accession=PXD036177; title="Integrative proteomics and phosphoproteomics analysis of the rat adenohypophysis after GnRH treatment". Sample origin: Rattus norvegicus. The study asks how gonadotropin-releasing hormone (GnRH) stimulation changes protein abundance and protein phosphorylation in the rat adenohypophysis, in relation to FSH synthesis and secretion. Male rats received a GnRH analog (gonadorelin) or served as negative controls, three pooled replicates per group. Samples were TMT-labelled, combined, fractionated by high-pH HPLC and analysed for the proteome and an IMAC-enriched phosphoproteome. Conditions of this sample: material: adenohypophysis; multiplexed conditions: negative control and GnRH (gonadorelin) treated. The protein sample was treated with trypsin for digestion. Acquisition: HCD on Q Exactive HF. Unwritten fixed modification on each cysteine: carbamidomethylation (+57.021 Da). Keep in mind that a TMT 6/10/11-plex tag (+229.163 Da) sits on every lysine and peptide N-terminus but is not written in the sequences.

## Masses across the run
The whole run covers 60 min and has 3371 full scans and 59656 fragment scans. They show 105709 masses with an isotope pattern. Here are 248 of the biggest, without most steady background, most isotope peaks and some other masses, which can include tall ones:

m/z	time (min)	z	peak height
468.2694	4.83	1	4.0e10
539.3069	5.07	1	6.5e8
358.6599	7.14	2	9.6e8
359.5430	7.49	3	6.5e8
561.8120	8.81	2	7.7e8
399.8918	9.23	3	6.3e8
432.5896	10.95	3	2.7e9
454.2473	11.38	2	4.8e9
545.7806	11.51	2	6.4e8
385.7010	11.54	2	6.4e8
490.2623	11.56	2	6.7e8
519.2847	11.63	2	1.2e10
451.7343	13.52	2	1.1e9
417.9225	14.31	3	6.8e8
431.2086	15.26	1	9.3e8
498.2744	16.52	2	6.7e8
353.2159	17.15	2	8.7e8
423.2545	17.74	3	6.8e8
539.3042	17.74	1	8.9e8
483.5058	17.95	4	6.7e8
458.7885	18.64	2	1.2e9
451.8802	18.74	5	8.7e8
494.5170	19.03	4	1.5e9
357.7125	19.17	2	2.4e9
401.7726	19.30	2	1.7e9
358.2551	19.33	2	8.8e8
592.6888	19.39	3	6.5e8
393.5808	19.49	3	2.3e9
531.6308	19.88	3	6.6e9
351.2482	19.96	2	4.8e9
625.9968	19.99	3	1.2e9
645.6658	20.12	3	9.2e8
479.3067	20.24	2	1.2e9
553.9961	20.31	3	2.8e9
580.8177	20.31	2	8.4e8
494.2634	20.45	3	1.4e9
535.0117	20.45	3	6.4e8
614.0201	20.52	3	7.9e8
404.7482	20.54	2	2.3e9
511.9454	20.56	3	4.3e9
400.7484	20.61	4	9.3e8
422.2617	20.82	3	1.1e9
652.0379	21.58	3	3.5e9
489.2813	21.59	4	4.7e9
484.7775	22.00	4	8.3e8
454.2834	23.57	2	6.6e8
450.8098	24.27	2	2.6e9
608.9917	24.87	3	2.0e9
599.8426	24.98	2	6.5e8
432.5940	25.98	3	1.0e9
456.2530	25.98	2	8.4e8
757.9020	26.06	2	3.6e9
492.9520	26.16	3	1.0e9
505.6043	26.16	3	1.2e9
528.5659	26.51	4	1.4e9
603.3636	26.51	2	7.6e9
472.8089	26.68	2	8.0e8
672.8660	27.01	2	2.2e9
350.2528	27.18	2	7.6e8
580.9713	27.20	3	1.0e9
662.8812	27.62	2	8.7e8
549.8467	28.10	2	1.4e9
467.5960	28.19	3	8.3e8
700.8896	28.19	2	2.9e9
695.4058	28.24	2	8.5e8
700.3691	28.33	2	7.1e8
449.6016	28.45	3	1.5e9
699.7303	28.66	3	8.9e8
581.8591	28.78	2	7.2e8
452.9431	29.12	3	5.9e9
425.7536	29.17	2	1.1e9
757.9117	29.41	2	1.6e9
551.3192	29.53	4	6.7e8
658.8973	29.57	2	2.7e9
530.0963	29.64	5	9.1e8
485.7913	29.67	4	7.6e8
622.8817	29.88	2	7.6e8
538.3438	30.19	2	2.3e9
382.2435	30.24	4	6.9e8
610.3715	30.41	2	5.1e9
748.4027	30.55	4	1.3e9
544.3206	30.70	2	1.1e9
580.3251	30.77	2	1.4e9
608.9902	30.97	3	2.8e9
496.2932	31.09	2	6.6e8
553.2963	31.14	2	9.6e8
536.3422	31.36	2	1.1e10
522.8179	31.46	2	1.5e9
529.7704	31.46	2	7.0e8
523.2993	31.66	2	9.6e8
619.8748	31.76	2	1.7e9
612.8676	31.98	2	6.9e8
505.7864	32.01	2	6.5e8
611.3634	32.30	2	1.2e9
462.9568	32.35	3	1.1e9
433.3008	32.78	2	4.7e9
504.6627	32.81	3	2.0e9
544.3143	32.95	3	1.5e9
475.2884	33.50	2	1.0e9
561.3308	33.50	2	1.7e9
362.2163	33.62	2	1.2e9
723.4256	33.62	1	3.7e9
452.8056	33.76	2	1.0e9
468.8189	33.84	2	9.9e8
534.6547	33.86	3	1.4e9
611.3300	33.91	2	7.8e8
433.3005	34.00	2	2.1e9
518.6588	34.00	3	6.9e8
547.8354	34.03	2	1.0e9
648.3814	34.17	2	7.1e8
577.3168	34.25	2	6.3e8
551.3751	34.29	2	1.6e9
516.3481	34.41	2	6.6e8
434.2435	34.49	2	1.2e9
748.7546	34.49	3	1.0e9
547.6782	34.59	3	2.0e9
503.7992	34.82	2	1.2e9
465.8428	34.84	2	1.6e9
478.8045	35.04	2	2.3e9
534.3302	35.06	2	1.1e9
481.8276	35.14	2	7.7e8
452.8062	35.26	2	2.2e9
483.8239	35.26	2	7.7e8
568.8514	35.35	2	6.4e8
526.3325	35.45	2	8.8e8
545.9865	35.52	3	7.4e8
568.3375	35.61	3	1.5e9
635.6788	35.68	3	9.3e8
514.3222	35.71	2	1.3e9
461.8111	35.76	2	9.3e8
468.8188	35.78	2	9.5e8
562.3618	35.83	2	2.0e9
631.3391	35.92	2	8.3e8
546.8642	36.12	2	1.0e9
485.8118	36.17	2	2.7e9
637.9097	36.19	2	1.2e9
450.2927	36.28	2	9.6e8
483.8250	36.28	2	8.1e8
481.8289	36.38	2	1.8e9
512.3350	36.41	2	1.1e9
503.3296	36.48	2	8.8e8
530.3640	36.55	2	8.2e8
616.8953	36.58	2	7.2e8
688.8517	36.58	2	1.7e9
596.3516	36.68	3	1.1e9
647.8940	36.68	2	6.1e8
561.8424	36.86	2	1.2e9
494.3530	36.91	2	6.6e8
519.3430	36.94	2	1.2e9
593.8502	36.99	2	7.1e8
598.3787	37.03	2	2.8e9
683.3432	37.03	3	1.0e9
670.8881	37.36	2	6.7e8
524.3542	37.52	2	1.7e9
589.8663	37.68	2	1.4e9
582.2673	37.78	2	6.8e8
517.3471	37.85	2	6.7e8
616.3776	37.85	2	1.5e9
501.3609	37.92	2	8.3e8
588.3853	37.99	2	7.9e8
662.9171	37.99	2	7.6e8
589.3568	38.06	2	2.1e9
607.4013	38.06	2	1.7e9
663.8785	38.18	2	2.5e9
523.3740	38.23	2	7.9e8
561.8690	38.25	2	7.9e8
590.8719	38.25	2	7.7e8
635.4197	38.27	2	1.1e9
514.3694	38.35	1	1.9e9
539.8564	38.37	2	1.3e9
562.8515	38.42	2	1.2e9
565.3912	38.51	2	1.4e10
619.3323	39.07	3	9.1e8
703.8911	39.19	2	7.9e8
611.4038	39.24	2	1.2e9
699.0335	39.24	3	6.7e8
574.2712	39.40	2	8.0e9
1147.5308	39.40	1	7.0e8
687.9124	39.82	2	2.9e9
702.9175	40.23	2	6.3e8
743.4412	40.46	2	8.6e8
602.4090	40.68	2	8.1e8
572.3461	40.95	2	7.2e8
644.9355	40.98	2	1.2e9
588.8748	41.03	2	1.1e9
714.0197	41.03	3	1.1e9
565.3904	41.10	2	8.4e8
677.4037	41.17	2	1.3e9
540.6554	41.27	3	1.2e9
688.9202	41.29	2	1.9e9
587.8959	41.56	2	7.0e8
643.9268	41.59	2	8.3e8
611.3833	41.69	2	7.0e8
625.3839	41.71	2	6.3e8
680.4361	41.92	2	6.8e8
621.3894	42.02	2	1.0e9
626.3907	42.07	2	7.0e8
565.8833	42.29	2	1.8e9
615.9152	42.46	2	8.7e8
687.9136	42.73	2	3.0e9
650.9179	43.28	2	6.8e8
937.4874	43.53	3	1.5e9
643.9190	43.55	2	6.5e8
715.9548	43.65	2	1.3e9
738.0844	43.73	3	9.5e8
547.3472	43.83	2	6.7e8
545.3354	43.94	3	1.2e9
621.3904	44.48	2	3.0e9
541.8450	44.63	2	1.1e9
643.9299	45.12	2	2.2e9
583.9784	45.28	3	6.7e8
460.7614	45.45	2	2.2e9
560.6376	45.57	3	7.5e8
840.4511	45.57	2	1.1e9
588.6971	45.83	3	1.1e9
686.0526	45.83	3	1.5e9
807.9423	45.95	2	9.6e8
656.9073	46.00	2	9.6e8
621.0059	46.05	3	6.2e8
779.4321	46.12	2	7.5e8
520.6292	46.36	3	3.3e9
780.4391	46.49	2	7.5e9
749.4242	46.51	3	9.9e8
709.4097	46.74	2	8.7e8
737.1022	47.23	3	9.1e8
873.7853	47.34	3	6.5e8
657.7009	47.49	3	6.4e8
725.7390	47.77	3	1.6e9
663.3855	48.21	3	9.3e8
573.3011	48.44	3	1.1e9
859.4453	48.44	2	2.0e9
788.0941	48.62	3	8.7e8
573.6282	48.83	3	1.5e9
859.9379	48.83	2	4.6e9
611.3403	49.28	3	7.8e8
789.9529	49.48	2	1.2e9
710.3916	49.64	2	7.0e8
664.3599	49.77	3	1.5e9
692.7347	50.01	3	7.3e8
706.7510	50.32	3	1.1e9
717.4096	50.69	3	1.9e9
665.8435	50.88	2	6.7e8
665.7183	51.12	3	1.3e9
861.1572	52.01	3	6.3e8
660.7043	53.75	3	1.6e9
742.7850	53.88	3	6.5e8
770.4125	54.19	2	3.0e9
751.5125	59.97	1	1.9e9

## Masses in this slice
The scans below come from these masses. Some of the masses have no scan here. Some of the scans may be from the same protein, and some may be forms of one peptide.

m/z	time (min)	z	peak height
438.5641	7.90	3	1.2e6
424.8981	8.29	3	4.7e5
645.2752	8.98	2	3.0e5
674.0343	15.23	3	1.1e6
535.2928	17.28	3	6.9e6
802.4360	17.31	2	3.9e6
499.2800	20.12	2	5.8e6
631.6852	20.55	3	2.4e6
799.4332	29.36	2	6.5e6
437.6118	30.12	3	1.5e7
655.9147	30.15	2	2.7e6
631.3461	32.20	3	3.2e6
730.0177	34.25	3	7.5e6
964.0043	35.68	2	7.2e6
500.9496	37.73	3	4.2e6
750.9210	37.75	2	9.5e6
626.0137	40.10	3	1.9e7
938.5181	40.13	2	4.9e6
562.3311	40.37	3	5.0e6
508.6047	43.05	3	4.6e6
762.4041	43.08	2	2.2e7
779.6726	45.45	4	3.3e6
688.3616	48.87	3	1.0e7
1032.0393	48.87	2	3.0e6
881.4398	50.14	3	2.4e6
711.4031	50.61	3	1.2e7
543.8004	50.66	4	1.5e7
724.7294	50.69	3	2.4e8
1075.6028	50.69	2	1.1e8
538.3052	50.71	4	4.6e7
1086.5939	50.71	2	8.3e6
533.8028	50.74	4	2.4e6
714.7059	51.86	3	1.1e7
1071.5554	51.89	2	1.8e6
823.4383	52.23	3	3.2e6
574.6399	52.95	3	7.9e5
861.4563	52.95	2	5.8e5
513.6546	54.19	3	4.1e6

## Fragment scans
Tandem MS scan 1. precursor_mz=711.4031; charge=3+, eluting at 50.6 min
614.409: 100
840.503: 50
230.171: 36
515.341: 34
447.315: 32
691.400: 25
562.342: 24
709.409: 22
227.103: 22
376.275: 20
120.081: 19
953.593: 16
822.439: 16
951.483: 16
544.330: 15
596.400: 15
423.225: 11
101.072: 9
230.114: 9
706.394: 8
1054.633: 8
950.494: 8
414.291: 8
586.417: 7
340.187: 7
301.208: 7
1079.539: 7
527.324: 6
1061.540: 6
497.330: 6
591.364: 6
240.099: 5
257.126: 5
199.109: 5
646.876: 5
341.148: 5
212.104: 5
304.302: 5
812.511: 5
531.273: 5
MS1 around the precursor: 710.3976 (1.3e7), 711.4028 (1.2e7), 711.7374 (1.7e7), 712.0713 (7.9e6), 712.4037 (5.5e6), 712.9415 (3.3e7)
Fragment ions: no ion series assigned
Possible peptides: unknown

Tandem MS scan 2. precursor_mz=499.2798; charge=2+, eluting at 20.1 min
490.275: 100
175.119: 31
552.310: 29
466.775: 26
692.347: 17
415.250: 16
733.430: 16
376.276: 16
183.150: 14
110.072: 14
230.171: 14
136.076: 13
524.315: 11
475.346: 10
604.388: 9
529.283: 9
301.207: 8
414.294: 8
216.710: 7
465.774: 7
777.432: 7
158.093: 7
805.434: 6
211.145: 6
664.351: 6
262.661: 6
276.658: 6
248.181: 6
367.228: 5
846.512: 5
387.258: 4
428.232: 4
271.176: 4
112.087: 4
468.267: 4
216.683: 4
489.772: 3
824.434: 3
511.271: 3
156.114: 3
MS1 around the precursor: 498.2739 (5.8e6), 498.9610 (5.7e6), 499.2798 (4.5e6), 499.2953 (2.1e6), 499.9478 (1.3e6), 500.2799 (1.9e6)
Fragment ions: no ion series assigned
Possible peptides: none found

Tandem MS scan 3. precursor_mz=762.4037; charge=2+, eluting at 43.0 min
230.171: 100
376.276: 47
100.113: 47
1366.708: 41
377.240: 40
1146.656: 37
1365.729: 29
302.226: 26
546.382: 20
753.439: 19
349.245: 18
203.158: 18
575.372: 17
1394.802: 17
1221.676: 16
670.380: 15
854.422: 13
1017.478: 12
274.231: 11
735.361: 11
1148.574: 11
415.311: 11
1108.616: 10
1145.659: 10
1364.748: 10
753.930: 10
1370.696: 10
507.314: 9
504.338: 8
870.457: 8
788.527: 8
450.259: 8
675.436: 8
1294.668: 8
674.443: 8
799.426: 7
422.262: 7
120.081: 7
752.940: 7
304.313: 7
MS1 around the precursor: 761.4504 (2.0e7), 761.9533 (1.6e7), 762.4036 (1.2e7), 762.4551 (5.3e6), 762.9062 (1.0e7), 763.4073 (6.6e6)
Fragment ions: 376.28 y1, 507.31 y2, 670.38 y3, 799.43 y4, 870.46 y5, 450.26 b2, 854.42 b6, 1017.48 b7, 422.26 a2, 120.08 imm F, 230.17 whole tag
Possible peptides:
1. GYGFAEYMK [confident, 99%]

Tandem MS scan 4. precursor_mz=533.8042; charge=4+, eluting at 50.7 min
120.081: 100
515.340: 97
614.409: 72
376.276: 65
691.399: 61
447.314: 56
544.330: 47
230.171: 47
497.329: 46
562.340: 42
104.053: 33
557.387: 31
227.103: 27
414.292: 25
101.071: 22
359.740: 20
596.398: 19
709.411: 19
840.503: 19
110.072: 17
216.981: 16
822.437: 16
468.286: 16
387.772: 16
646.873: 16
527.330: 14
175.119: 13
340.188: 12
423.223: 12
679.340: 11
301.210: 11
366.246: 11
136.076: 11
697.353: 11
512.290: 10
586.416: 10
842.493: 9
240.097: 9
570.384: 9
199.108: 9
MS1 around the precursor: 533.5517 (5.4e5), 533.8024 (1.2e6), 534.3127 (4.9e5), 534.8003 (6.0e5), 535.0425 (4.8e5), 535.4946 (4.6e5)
Fragment ions: no ion series assigned
Possible peptides: no reliable match

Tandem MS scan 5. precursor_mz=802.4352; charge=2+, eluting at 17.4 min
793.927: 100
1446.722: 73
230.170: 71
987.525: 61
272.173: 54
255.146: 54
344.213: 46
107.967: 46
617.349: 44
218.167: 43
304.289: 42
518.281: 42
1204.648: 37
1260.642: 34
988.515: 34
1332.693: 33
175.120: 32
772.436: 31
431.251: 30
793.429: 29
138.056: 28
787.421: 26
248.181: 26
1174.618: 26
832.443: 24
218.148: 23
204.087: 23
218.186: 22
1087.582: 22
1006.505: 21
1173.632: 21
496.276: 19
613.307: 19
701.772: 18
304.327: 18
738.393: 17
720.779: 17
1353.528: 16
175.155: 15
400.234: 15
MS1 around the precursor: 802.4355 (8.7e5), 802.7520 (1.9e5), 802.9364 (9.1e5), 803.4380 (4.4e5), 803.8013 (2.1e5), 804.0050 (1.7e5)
Fragment ions: 175.12 y1, 272.17 y2, 400.23 y3, 772.44 y7, 987.53 y9, 1173.63 y11, 1260.64 y12, 344.21 b1, 431.25 b2, 518.28 b3, 617.35 b4, 832.44 b6, 1006.51 b8, 1204.65 b10, 1332.69 b11, 255.15 y2-NH3, 988.52 b8-H2O, 1087.58 b9-H2O, 793.43 p-H2O++, 793.93 p-NH3++, 230.17 whole tag
Possible peptides:
1. NSSVSQSSVVQPR [confident, 99%]

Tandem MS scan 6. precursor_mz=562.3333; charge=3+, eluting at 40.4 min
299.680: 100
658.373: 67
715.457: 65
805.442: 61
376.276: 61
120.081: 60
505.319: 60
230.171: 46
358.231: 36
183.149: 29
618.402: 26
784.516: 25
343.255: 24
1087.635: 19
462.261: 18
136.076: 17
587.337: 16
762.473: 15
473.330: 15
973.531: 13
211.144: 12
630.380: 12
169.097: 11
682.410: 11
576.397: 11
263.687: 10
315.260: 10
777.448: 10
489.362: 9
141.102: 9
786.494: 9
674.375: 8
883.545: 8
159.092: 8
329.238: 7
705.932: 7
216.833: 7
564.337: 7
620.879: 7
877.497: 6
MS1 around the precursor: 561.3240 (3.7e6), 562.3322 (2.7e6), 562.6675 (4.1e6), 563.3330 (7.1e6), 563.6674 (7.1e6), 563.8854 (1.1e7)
Fragment ions: 376.28 y1, 489.36 y2, 576.40 y3, 762.47 y4, 877.50 y5, 1087.64 y7, 299.68 b3++, 462.26 b6++, 159.09 imm W, 230.17 whole tag
Possible peptides:
1. RPDPIDWSLK [confident, 99%]

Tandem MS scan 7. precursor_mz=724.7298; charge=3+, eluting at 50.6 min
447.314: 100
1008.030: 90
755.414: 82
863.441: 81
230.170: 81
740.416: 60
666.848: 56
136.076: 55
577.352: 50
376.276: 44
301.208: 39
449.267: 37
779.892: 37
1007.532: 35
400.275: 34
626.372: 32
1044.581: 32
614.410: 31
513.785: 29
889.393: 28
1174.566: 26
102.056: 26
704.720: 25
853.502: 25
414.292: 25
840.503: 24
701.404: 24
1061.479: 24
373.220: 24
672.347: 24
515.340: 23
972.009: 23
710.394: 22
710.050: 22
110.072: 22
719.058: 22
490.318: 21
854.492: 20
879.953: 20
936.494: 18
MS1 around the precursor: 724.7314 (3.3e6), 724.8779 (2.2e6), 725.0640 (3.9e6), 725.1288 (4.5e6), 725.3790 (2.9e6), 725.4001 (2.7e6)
Fragment ions: no ion series assigned
Possible peptides: unassigned

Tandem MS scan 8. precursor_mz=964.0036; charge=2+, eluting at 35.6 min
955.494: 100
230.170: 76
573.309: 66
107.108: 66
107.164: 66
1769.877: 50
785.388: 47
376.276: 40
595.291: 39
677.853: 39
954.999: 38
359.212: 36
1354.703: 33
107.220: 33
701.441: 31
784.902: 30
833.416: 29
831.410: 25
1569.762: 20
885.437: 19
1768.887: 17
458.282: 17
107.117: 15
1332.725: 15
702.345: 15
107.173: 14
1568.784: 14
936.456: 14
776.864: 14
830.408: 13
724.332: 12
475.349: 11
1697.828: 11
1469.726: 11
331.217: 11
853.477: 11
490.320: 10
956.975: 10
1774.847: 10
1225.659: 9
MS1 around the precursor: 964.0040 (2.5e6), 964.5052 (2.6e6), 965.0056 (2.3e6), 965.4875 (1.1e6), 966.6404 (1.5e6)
Fragment ions: no ion series assigned
Possible peptides: no reliable match

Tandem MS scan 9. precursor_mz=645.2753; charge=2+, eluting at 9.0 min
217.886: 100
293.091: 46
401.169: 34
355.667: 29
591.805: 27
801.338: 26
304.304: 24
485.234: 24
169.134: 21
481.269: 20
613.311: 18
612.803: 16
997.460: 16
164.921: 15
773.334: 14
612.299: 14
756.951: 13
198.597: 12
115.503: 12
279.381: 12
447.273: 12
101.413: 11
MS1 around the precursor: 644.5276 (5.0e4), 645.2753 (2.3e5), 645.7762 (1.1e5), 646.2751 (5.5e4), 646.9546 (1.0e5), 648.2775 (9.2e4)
Fragment ions: no ion series assigned
Possible peptides: no confident match

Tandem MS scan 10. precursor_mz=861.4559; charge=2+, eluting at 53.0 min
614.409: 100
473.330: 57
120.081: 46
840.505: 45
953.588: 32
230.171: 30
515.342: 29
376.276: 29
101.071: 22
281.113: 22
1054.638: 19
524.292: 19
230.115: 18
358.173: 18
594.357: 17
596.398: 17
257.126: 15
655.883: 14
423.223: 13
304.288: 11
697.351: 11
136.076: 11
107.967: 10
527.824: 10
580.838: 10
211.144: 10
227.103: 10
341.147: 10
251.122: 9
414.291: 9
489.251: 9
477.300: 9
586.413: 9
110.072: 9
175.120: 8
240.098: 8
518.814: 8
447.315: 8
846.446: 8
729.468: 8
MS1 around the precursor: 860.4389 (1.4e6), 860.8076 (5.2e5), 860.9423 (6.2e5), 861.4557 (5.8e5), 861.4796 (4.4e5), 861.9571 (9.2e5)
Fragment ions: 281.11 y2, 414.29 b2, 515.34 b3, 614.41 b4, 840.51 b6, 953.59 b7, 1054.64 b8, 596.40 b4-H2O, 586.41 a4, 227.10 PE internal, 230.12 TQ internal, 257.13 QQ internal, 358.17 TQQ internal, 697.35 PELTQQ internal, 101.07 imm Q, 120.08 imm F, 230.17 whole tag
Possible peptides:
1. ALTVPELTQQMFD [confident, 99%]

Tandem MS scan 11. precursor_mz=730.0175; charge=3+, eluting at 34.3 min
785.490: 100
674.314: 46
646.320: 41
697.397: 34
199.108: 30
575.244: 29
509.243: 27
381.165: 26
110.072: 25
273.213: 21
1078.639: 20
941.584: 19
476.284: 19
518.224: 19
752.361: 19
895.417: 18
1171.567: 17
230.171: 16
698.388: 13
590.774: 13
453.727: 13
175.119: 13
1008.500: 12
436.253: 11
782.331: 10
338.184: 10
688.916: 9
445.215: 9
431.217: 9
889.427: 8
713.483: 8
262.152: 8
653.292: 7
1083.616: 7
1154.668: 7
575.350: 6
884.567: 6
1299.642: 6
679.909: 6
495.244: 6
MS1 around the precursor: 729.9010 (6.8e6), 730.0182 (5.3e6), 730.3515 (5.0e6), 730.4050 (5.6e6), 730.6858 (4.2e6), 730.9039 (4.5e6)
Fragment ions: 175.12 y1, 338.18 y2, 653.29 y5, 782.33 y6, 895.42 y7, 1008.50 y8, 1171.57 y9, 1299.64 y10, 752.36 b5, 889.43 b6, 445.22 b6++, 509.24 b7++, 590.77 b8++, 110.07 imm H, 230.17 whole tag
Possible peptides:
1. CGFTGHQYLLEEGEYR [confident, 99%]

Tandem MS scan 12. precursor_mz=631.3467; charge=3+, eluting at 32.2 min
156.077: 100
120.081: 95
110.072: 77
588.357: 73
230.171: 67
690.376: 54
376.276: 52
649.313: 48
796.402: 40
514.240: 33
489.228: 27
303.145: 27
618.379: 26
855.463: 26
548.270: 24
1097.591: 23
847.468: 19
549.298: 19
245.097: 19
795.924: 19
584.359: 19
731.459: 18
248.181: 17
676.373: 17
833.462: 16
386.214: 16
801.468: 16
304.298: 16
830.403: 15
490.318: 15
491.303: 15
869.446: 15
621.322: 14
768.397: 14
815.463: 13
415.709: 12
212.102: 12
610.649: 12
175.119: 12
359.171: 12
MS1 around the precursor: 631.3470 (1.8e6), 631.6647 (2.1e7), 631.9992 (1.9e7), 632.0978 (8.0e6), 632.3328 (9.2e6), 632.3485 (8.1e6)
Fragment ions: 376.28 y1, 490.32 y2, 618.38 y3, 731.46 y4, 830.40 b5, 230.17 whole tag
Possible peptides:
1. EVDEQM[+15.9949]LAIQNK [fairly confident, 90%]
Probably mixed in: TGCTFPEKPNFH (3+, m/z 631.66): 156.08 y1, 303.15 y2, 514.24 y4, 548.27 b3, 649.31 b4, 1097.59 y7

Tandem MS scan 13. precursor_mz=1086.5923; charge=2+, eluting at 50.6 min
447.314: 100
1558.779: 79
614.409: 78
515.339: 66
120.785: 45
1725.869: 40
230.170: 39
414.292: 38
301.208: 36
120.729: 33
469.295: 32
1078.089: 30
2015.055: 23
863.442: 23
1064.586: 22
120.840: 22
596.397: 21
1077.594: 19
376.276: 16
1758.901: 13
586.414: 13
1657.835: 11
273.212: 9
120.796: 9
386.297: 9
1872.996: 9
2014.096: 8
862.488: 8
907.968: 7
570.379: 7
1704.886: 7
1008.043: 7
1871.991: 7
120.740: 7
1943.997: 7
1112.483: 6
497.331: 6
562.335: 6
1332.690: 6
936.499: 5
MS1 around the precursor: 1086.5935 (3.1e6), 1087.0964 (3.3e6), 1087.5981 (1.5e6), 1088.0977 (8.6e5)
Relative to scan 10, this peptide measures about 450.27 Da heavier. The peaks in common include scan 10's b2, b3 and b4.
Fragment ions: 376.28 y1, 447.31 y2, 1332.69 y9, 1558.78 y11, 1657.84 y12, 1758.90 y13, 1871.99 y14, 936.50 y14++, 301.21 b1, 414.29 b2, 515.34 b3, 614.41 b4, 1725.87 b13, 497.33 b3-H2O, 596.40 b4-H2O, 273.21 a1, 386.30 a2, 586.41 a4, 1077.59 p-H2O++, 1078.09 p-NH3++, 230.17 whole tag, 1873.00 y14 isotope
Possible peptides:
1. ALTVPELTQQMFDAK with a sodium ion in place of a proton (+21.982 Da) (unlocalised) [fairly confident, 90%]

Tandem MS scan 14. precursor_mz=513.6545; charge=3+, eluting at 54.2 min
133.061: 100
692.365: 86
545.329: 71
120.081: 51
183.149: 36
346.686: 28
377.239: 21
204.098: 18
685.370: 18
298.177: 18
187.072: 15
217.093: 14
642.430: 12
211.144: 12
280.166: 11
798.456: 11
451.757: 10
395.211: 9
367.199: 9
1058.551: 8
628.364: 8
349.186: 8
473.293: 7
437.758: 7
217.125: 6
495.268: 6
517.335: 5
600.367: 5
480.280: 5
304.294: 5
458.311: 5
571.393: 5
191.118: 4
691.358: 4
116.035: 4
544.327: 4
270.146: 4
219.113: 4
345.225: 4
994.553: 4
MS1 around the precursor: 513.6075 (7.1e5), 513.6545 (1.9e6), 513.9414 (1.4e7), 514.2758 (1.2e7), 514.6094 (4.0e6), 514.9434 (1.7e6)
Fragment ions: 345.23 y3, 458.31 y4, 571.39 y5, 642.43 y6, 473.29 b3, 685.37 b5, 798.46 b6
Possible peptides:
1. SGVPDLVALLAVR [fairly confident, 90%]

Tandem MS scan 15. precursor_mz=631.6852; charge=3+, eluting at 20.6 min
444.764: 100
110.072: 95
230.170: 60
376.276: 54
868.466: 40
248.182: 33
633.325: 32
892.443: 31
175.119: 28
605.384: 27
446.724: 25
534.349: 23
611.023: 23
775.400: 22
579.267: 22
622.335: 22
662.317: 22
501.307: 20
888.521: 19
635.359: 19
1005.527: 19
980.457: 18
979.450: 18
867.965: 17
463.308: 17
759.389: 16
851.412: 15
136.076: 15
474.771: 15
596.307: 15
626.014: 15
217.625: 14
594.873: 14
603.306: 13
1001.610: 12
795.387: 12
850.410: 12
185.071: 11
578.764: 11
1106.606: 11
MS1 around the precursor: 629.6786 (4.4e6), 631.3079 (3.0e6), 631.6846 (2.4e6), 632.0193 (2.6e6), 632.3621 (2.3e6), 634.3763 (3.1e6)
Fragment ions: 376.28 y1, 635.36 y4, 795.39 y5, 892.44 y6, 446.72 y6++, 1005.53 y7, 888.52 b4, 444.76 b4++, 1001.61 b5, 501.31 b5++, 759.39 b10++, 626.01 p-NH3+++, 230.17 whole tag
Possible peptides:
1. KEGDLPCGSDK [confident, 99%]

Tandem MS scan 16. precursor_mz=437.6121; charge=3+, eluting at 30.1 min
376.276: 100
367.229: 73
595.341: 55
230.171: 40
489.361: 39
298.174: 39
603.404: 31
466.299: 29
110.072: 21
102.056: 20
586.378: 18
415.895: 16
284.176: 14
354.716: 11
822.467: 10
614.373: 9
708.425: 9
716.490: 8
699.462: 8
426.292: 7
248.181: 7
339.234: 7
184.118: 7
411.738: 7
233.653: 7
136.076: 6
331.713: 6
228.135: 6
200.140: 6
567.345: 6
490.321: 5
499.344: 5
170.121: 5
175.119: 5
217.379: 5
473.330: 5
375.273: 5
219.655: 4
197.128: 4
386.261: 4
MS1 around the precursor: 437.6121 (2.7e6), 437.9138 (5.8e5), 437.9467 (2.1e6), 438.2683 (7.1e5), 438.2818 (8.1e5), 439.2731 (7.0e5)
Fragment ions: 376.28 y1, 489.36 y2, 603.40 y3, 716.49 y4, 367.23 b1, 184.12 b1++, 466.30 b2, 233.65 b2++, 595.34 b3, 298.17 b3++, 708.43 b4, 354.72 b4++, 822.47 b5, 411.74 b5++, 586.38 y3-NH3, 699.46 y4-NH3, 339.23 a1, 567.35 a3, 200.14 LN-CO internal, 228.14 LN internal, 102.06 imm E, 110.07 imm H, 230.17 whole tag
Possible peptides:
1. HVELNLK [confident, 99%]

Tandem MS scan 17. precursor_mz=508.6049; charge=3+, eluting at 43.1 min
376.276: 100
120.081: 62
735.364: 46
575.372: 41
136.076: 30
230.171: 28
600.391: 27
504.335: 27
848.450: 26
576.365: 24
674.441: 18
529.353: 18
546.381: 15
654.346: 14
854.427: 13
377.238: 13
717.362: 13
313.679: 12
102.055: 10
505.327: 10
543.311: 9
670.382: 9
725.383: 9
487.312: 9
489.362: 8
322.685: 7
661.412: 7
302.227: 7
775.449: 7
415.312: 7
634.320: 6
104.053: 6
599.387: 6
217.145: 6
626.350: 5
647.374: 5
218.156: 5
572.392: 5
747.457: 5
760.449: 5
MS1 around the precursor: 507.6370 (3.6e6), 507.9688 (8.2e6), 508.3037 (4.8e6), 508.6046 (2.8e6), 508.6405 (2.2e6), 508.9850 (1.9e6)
The same neutral mass as scan 3, at another charge and at about the same time. Recurring here: scan 3's b6, y1 and y3.
Fragment ions: 376.28 y1, 670.38 y3, 654.35 b4, 725.38 b5, 854.43 b6, 626.35 a4, 102.06 imm E, 104.05 imm M, 120.08 imm F, 136.08 imm Y, 230.17 whole tag
Possible peptides:
1. GYGFAEYMK [fairly confident, 95%]

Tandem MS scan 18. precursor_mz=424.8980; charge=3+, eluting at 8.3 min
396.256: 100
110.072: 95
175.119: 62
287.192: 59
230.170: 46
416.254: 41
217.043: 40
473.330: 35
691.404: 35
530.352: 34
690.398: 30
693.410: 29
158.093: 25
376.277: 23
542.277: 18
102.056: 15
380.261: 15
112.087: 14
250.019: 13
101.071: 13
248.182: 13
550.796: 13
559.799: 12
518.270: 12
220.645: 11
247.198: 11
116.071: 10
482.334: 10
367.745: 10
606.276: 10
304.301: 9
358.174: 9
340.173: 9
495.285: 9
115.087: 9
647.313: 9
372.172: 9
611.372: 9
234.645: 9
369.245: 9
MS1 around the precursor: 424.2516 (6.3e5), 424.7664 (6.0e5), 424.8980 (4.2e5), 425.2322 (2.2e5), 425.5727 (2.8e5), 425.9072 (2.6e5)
Fragment ions: 376.28 y1, 473.33 y2, 530.35 y3, 606.28 b3, 372.17 b4++, 542.28 b3-CH4SO, 110.07 imm H, 230.17 whole tag
Possible peptides:
1. M[+15.9949]DNHGPK [confident, 98%]

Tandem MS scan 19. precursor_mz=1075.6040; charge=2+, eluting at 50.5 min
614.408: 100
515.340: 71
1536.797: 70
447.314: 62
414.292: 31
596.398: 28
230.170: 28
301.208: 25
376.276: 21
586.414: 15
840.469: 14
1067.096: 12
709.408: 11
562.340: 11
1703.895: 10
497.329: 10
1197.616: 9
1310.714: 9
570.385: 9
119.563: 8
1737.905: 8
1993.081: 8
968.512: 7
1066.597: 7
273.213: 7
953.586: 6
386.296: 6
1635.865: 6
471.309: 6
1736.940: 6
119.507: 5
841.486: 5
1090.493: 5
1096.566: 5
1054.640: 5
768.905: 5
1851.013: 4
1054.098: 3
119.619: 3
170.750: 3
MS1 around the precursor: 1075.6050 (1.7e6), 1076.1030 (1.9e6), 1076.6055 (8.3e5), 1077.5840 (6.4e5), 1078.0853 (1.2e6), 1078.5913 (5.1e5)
Compared with scan 13, this peptide measures about 21.98 Da lighter. The peaks in common include that scan's b1, b2, b3, b4, y1 and y2. Shifted by that mass: scan 13's b13 to 1703.90, y9 to 1310.71, y11 to 1536.80, y12 to 1635.87.
Fragment ions: 376.28 y1, 447.31 y2, 562.34 y3, 709.41 y4, 968.51 y6, 1096.57 y7, 1197.62 y8, 1310.71 y9, 1536.80 y11, 768.91 y11++, 1635.87 y12, 301.21 b1, 414.29 b2, 515.34 b3, 614.41 b4, 953.59 b7, 1054.64 b8, 1703.90 b13, 497.33 b3-H2O, 596.40 b4-H2O, 273.21 a1, 386.30 a2, 586.41 a4, 1066.60 p-H2O++, 1067.10 p-NH3++, 230.17 whole tag
Possible peptides:
1. ALTVPELTQQMFDAK [confident, 99%]

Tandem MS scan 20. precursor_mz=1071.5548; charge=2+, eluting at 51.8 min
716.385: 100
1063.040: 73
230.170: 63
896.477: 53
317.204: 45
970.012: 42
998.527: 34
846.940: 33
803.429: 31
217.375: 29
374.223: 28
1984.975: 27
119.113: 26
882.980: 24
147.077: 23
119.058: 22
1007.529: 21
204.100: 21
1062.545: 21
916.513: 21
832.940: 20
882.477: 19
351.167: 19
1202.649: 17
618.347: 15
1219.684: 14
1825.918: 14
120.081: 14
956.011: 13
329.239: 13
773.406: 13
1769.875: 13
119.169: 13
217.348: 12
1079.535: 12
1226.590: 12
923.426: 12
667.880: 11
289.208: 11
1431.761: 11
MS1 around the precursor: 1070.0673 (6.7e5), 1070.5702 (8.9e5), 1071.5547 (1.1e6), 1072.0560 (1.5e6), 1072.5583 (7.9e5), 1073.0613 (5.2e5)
Fragment ions: 147.08 y1, 204.10 y2, 351.17 y3, 923.43 y8, 1079.54 y9, 1226.59 y10, 1825.92 y16, 317.20 b1, 374.22 b2, 618.35 b4, 803.43 b6, 916.51 b7, 1219.68 b9, 1431.76 b11, 716.39 b11++, 773.41 b12++, 846.94 b13++, 896.48 b14++, 970.01 b15++, 998.53 b16++, 1202.65 b9-NH3, 289.21 a1, 1062.55 p-H2O++, 1063.04 p-NH3++, 120.08 imm F, 230.17 whole tag
Possible peptides:
1. SGPFGQIFRPDNFVFGQ [confident, 99%]

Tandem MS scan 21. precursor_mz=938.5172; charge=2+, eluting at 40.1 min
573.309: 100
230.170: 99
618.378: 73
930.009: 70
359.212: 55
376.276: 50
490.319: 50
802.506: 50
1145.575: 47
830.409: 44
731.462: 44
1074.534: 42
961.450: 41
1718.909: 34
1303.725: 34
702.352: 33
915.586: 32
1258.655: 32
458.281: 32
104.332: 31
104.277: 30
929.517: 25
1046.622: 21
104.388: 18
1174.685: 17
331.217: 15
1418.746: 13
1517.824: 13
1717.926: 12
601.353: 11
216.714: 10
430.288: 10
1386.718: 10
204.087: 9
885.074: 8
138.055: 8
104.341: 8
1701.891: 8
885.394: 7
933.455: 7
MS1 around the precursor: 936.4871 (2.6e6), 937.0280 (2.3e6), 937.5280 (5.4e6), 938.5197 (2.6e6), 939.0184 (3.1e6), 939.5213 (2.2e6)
Against scan 12, this peptide measures about 16.00 Da lighter. Recurring here: scan 12's b5, y1, y2, y3 and y4.
Fragment ions: 376.28 y1, 490.32 y2, 618.38 y3, 731.46 y4, 802.51 y5, 915.59 y6, 1046.62 y7, 1174.69 y8, 1303.73 y9, 1418.75 y10, 1517.82 y11, 359.21 b1, 458.28 b2, 573.31 b3, 702.35 b4, 830.41 b5, 961.45 b6, 1074.53 b7, 1145.58 b8, 1258.66 b9, 1386.72 b10, 601.35 y3-NH3, 331.22 a1, 430.29 a2, 933.46 a6, 929.52 p-H2O++, 930.01 p-NH3++, 230.17 whole tag
Possible peptides:
1. EVDEQMLAIQNK [confident, 99%]

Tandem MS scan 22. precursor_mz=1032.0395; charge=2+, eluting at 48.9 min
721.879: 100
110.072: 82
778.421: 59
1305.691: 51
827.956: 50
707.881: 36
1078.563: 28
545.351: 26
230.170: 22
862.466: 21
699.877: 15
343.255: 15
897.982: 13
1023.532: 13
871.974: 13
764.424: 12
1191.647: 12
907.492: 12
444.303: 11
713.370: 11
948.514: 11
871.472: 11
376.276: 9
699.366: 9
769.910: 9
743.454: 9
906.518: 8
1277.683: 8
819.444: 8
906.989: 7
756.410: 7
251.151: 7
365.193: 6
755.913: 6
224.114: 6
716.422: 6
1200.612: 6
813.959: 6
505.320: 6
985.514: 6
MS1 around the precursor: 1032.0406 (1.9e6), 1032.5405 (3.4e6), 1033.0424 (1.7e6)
Fragment ions: 985.51 y9, 343.26 b1, 444.30 b2, 545.35 b3, 743.45 b5, 906.52 b6, 1078.56 b8, 1191.65 b9, 1305.69 b10, 721.88 b11++, 778.42 b12++, 827.96 b13++, 871.47 b14++, 906.99 b15++, 713.37 b11-NH3++, 769.91 b12-NH3++, 819.44 b13-NH3++, 862.47 b14-H2O++, 897.98 b15-H2O++, 948.51 b16-H2O++, 1023.53 p-NH3++, 251.15 HL internal, 365.19 LNH internal, 110.07 imm H, 230.17 whole tag, 871.97 b14++ isotope, 907.49 b15++ isotope
Possible peptides:
1. LTTPTYGDLNHLVSATM [confident, 99%]

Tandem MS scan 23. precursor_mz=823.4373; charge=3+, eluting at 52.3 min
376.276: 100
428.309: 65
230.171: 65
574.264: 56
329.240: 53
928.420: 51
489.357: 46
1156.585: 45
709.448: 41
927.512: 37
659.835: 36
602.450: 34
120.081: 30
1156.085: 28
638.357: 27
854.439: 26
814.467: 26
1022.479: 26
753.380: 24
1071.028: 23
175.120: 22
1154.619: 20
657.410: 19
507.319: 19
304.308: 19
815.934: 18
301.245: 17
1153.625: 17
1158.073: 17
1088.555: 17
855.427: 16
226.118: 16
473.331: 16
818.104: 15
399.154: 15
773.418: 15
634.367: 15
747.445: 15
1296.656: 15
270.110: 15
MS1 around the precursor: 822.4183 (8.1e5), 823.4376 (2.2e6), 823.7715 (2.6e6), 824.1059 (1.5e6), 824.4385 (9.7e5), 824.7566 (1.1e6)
Fragment ions: 376.28 y1, 507.32 y2, 638.36 y3, 753.38 y4, 854.44 y5, 329.24 b1, 428.31 b2, 709.45 b5, 1153.63 b9, 301.25 a1, 230.17 whole tag, 1154.62 b9 isotope
Possible peptides:
1. VVPPSPMTDPTM[+15.9949]LTDMMK at M+3 [tentative, 40%]
2. VVPPSPM[+15.9949]TDPTMLTDMMK at M+3 [tentative, 40%]
3. VVPPSP[+15.9949]MTDPTMLTDMMK at M+3 [doubtful, 5%]
4. VVPPSPMTDP[+15.9949]TMLTDMMK at M+3 [doubtful, 5%]
Same sequence; the site is what is uncertain.

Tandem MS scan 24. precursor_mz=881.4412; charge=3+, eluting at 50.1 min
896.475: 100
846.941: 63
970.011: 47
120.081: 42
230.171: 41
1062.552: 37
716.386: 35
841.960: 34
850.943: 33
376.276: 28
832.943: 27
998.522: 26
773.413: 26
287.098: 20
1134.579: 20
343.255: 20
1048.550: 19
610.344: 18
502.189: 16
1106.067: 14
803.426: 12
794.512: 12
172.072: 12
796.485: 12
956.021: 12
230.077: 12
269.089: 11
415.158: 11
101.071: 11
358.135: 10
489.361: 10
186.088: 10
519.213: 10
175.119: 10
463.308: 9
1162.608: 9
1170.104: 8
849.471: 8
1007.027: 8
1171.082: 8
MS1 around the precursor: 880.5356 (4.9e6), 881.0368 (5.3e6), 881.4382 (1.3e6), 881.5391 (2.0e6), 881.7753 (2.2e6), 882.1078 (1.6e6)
Against scan 20, the neutral mass is about 500.21 Da heavier. The peaks in common include scan 20's b6, b11++, b12++, b13++, b14++, b15++ and b16++.
Fragment ions: 519.21 y6, 803.43 b6, 610.34 b9++, 716.39 b11++, 773.41 b12++, 846.94 b13++, 896.48 b14++, 970.01 b15++, 998.52 b16++, 1062.55 b17++, 1106.07 b18++, 1134.58 b19++, 1170.10 b20++, 230.08 y2-NH3, 287.10 y3-NH3, 358.14 y4-NH3, 415.16 y5-NH3, 502.19 y6-NH3, 172.07 GN internal, 186.09 GQ internal, 101.07 imm Q, 120.08 imm F, 230.17 whole tag
Possible peptides:
1. SGPFGQIFRPDNFVFGQSGAGNN [confident, 99%]

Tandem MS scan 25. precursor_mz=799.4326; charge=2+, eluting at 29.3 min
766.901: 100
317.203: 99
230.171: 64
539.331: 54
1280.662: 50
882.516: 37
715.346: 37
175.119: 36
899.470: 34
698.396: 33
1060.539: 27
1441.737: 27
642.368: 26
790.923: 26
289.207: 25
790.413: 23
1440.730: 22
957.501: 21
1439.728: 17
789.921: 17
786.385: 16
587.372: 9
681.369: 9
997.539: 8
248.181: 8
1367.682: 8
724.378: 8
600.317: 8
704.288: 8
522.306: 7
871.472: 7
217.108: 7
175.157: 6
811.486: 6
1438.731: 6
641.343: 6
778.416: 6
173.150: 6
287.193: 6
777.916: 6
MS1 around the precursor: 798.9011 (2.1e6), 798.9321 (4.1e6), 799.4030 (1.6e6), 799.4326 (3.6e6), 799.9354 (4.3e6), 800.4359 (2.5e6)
Fragment ions: 175.12 y1, 698.40 y7, 811.49 y8, 882.52 y9, 997.54 y10, 1280.66 y13, 317.20 b1, 600.32 b4, 715.35 b5, 786.39 b6, 899.47 b7, 681.37 y7-NH3, 289.21 a1, 871.47 a7, 789.92 p-H2O++, 790.41 p-NH3++, 230.17 whole tag
Possible peptides:
1. SPGEDALPGAGLQR at M+1 [fairly confident, 90%]

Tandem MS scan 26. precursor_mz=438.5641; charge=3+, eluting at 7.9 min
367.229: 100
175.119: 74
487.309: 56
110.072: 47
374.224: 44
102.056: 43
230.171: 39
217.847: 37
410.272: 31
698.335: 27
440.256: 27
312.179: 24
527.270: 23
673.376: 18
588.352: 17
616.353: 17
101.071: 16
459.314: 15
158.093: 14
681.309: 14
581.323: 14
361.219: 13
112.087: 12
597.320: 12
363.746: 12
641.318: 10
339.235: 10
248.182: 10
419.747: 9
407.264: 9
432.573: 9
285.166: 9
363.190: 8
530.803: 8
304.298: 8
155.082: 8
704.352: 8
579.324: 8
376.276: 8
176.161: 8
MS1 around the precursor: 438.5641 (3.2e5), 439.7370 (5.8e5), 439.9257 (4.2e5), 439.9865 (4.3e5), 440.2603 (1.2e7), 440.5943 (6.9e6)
Fragment ions: 175.12 y1, 312.18 y2, 527.27 y4, 641.32 y5, 698.34 y6, 374.22 b2, 487.31 b3, 616.35 b4, 673.38 b5, 158.09 y1-NH3, 681.31 y6-NH3, 459.31 a3, 101.07 imm Q, 102.06 imm E, 110.07 imm H, 112.09 imm R-NH3, 230.17 whole tag
Possible peptides:
1. GSLEGNSQHR [confident, 99%]

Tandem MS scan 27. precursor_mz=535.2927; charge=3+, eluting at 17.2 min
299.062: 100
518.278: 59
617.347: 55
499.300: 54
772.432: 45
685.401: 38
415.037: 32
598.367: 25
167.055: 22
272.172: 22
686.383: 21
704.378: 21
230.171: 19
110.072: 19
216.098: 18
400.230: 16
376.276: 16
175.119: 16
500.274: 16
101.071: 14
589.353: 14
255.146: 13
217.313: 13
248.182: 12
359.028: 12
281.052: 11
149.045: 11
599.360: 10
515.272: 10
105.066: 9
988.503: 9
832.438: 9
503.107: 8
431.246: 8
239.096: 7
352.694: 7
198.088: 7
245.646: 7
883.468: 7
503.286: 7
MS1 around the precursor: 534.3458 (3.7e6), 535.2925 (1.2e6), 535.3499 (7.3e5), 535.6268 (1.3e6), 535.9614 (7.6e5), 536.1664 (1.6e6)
The same neutral mass as scan 5, at another charge and at about the same time. The peaks in common include that scan's b2, b3, b4, b6, y1, y2, y3 and y7.
Fragment ions: 175.12 y1, 272.17 y2, 400.23 y3, 499.30 y4, 598.37 y5, 685.40 y6, 772.43 y7, 431.25 b2, 518.28 b3, 617.35 b4, 704.38 b5, 832.44 b6, 255.15 y2-NH3, 883.47 y8-NH3, 589.35 a4, 198.09 SQ-H2O internal, 216.10 SQ internal, 101.07 imm Q, 230.17 whole tag
Possible peptides:
1. NSSVSQSSVVQPR [confident, 99%]

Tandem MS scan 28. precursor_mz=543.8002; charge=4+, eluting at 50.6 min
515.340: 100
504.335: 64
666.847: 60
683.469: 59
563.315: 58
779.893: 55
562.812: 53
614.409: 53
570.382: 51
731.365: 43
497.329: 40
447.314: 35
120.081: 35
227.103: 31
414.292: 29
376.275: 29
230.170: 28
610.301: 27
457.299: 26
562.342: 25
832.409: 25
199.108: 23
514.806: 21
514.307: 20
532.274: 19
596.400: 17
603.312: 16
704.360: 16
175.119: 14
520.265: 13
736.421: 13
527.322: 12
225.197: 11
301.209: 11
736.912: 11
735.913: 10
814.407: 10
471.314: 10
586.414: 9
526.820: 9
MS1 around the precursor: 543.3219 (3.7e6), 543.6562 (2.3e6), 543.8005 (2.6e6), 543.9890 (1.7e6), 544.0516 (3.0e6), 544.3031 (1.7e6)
Same neutral mass as scan 13, in a different charge state and at about the same time. The peaks in common include that scan's b1, b2, b3, b4, y1 and y2.
Fragment ions: 376.28 y1, 447.31 y2, 610.30 y8++, 666.85 y9++, 731.37 y10++, 779.89 y11++, 301.21 b1, 414.29 b2, 515.34 b3, 614.41 b4, 497.33 b3-H2O, 596.40 b4-H2O, 586.41 a4, 199.11 PE-CO internal, 227.10 PE internal, 120.08 imm F, 230.17 whole tag
Possible peptides:
1. ALTVPELTQQMFDAK with a sodium ion in place of a proton (+21.982 Da); the site is not settled [fairly confident, 90%]

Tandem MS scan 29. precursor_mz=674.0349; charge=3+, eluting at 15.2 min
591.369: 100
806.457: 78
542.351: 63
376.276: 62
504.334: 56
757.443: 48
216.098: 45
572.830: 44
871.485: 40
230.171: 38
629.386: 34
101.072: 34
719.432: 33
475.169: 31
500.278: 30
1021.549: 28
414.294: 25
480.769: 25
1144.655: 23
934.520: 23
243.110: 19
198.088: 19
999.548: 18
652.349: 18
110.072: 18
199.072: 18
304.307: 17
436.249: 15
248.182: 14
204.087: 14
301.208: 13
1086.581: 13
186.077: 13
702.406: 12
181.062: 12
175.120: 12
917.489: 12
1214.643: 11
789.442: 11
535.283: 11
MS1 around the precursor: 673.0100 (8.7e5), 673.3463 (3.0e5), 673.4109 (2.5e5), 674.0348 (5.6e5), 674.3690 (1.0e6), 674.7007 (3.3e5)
Fragment ions: 376.28 y1, 504.33 y2, 591.37 y3, 719.43 y4, 806.46 y5, 934.52 y6, 1021.55 y7, 301.21 b1, 414.29 b2, 542.35 b3, 629.39 b4, 757.44 b5, 871.49 b6, 999.55 b7, 1086.58 b8, 1214.64 b9, 702.41 y4-NH3, 789.44 y5-NH3, 917.49 y6-NH3, 198.09 QS-H2O internal, 216.10 QS internal, 243.11 QN internal, 101.07 imm Q, 230.17 whole tag
Possible peptides:
1. ALQSQNQSQSQSQK [confident, 99%]

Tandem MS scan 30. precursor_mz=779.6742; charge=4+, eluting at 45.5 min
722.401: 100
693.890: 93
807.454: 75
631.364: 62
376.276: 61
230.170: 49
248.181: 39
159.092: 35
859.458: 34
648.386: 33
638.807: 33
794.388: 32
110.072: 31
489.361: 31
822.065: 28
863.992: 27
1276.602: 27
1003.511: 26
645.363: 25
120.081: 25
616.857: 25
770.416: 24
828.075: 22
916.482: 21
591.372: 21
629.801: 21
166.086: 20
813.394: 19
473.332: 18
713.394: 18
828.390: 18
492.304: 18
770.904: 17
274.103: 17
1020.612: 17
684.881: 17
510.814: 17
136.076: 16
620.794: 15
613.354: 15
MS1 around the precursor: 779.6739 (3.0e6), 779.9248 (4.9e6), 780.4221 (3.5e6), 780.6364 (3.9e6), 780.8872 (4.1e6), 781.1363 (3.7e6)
Fragment ions: 376.28 y1, 489.36 y2, 1020.61 y7, 510.81 y7++, 616.86 y9++, 645.36 y10++, 693.89 y11++, 722.40 y12++, 807.45 y14++, 863.99 y15++, 631.36 b5, 859.46 b7, 916.48 b8, 1003.51 b9, 1276.60 b12, 684.88 y11-H2O++, 713.39 y12-H2O++, 613.35 b5-H2O, 274.10 SEG internal, 110.07 imm H, 230.17 whole tag
Possible peptides:
1. AVGSSPMGSSEGLLGLGPGPN[+0.9840]GHSHLLK [confident, 98%]

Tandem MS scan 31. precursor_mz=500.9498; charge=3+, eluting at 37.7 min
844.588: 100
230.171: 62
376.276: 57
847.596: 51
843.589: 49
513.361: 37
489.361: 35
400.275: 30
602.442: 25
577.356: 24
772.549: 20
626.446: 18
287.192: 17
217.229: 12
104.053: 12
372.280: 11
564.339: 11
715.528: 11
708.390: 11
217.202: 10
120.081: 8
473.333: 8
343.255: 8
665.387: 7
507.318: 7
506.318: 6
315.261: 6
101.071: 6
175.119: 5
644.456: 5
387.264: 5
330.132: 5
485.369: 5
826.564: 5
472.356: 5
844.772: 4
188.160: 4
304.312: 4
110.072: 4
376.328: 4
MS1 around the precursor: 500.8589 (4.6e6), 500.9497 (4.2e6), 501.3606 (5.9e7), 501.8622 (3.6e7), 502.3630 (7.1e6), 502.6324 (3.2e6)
Fragment ions: 376.28 y1, 507.32 y2, 564.34 y3, 665.39 y4, 343.26 b1, 506.32 b2, 577.36 b3, 708.39 b4, 315.26 a1, 101.07 imm Q, 104.05 imm M, 230.17 whole tag
Possible peptides:
1. LYAMQTGMK [confident, 99%]

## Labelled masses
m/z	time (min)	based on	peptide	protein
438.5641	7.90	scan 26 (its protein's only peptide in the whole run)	GSLEGNSQHR	Farp2 (rests on one peptide)
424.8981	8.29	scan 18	M[+15.9949]DNHGPK	Zc3hav1
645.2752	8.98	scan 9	no label	-
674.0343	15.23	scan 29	ALQSQNQSQSQSQK	Raver1
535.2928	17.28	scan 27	NSSVSQSSVVQPR	Crybg1
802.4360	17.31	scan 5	NSSVSQSSVVQPR	Crybg1
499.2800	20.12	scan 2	no label	-
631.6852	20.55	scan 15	KEGDLPCGSDK	Crybg1
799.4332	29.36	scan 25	SPGEDALPGAGLQR at M+1	Crybg1
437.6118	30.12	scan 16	HVELNLK	Crybg1
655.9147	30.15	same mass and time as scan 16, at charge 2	HVELNLK	Crybg1
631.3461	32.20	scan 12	EVDEQM[+15.9949]LAIQNK	a variant or close relative of Tubb4b
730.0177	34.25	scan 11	CGFTGHQYLLEEGEYR	Crybg1
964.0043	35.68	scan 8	no label	-
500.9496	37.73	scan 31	LYAMQTGMK	Vta1
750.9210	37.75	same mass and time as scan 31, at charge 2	LYAMQTGMK	Vta1
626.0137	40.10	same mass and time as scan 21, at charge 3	EVDEQMLAIQNK	a variant or close relative of Tubb4b
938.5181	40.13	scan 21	EVDEQMLAIQNK	a variant or close relative of Tubb4b
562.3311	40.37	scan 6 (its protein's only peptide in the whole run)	RPDPIDWSLK	Gatm (rests on one peptide)
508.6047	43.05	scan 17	GYGFAEYMK	Raver1
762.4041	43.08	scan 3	GYGFAEYMK	Raver1
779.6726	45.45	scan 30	AVGSSPMGSSEGLLGLGPGPN[+0.9840]GHSHLLK	Raver1
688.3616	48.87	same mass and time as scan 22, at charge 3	LTTPTYGDLNHLVSATM	Tubb4b (or a close relative)
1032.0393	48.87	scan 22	LTTPTYGDLNHLVSATM	Tubb4b (or a close relative)
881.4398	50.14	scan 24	SGPFGQIFRPDNFVFGQSGAGNN	Tubb4b (or a close relative)
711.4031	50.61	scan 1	no label	-
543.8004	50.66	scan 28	ALTVPELTQQMFDAK + a sodium ion in place of a proton (+21.982 Da) (site open)	Tubb4b (or a close relative)
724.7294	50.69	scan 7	no label	-
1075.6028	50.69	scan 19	ALTVPELTQQMFDAK	Tubb4b (or a close relative)
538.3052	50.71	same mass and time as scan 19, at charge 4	ALTVPELTQQMFDAK	Tubb4b (or a close relative)
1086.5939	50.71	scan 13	ALTVPELTQQMFDAK, carrying a sodium ion in place of a proton (+21.982 Da) at an undetermined site	Tubb4b (or a close relative)
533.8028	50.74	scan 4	no label	-
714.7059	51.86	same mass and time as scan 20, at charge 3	SGPFGQIFRPDNFVFGQ	Tubb4b (or a close relative)
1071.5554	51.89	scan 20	SGPFGQIFRPDNFVFGQ	Tubb4b (or a close relative)
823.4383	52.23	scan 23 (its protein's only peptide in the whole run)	VVPPSPMTDPTM[+15.9949]LTDMMK at M+3 (site uncertain)	Emc3 (rests on one peptide)
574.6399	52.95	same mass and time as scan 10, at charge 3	ALTVPELTQQMFD	Tubb4b (or a close relative)
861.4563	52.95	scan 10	ALTVPELTQQMFD	Tubb4b (or a close relative)
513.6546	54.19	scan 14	SGVPDLVALLAVR	Pnma8b

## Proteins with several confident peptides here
- Scans 3, 17, 29 and 30: 3 peptides of Ribonucleoprotein PTB-binding 1 (Raver1, Q5XI28). These scans cover residues 174-182, 384-397 and 673-700 of its 748 residues.
- Scans 5, 11, 15, 16, 25 and 27: 5 peptides of Crystallin beta-gamma domain containing 1 (Crybg1, D3ZD79). These scans cover residues 264-277, 606-612, 1230-1253 and 1638-1653 of its 2080 residues.
- Scans 10, 12, 13, 19, 20, 21, 22, 24 and 28: 6 peptides of Tubulin beta-4B chain (Tubb4b, Q6P9T8) or of its close relatives.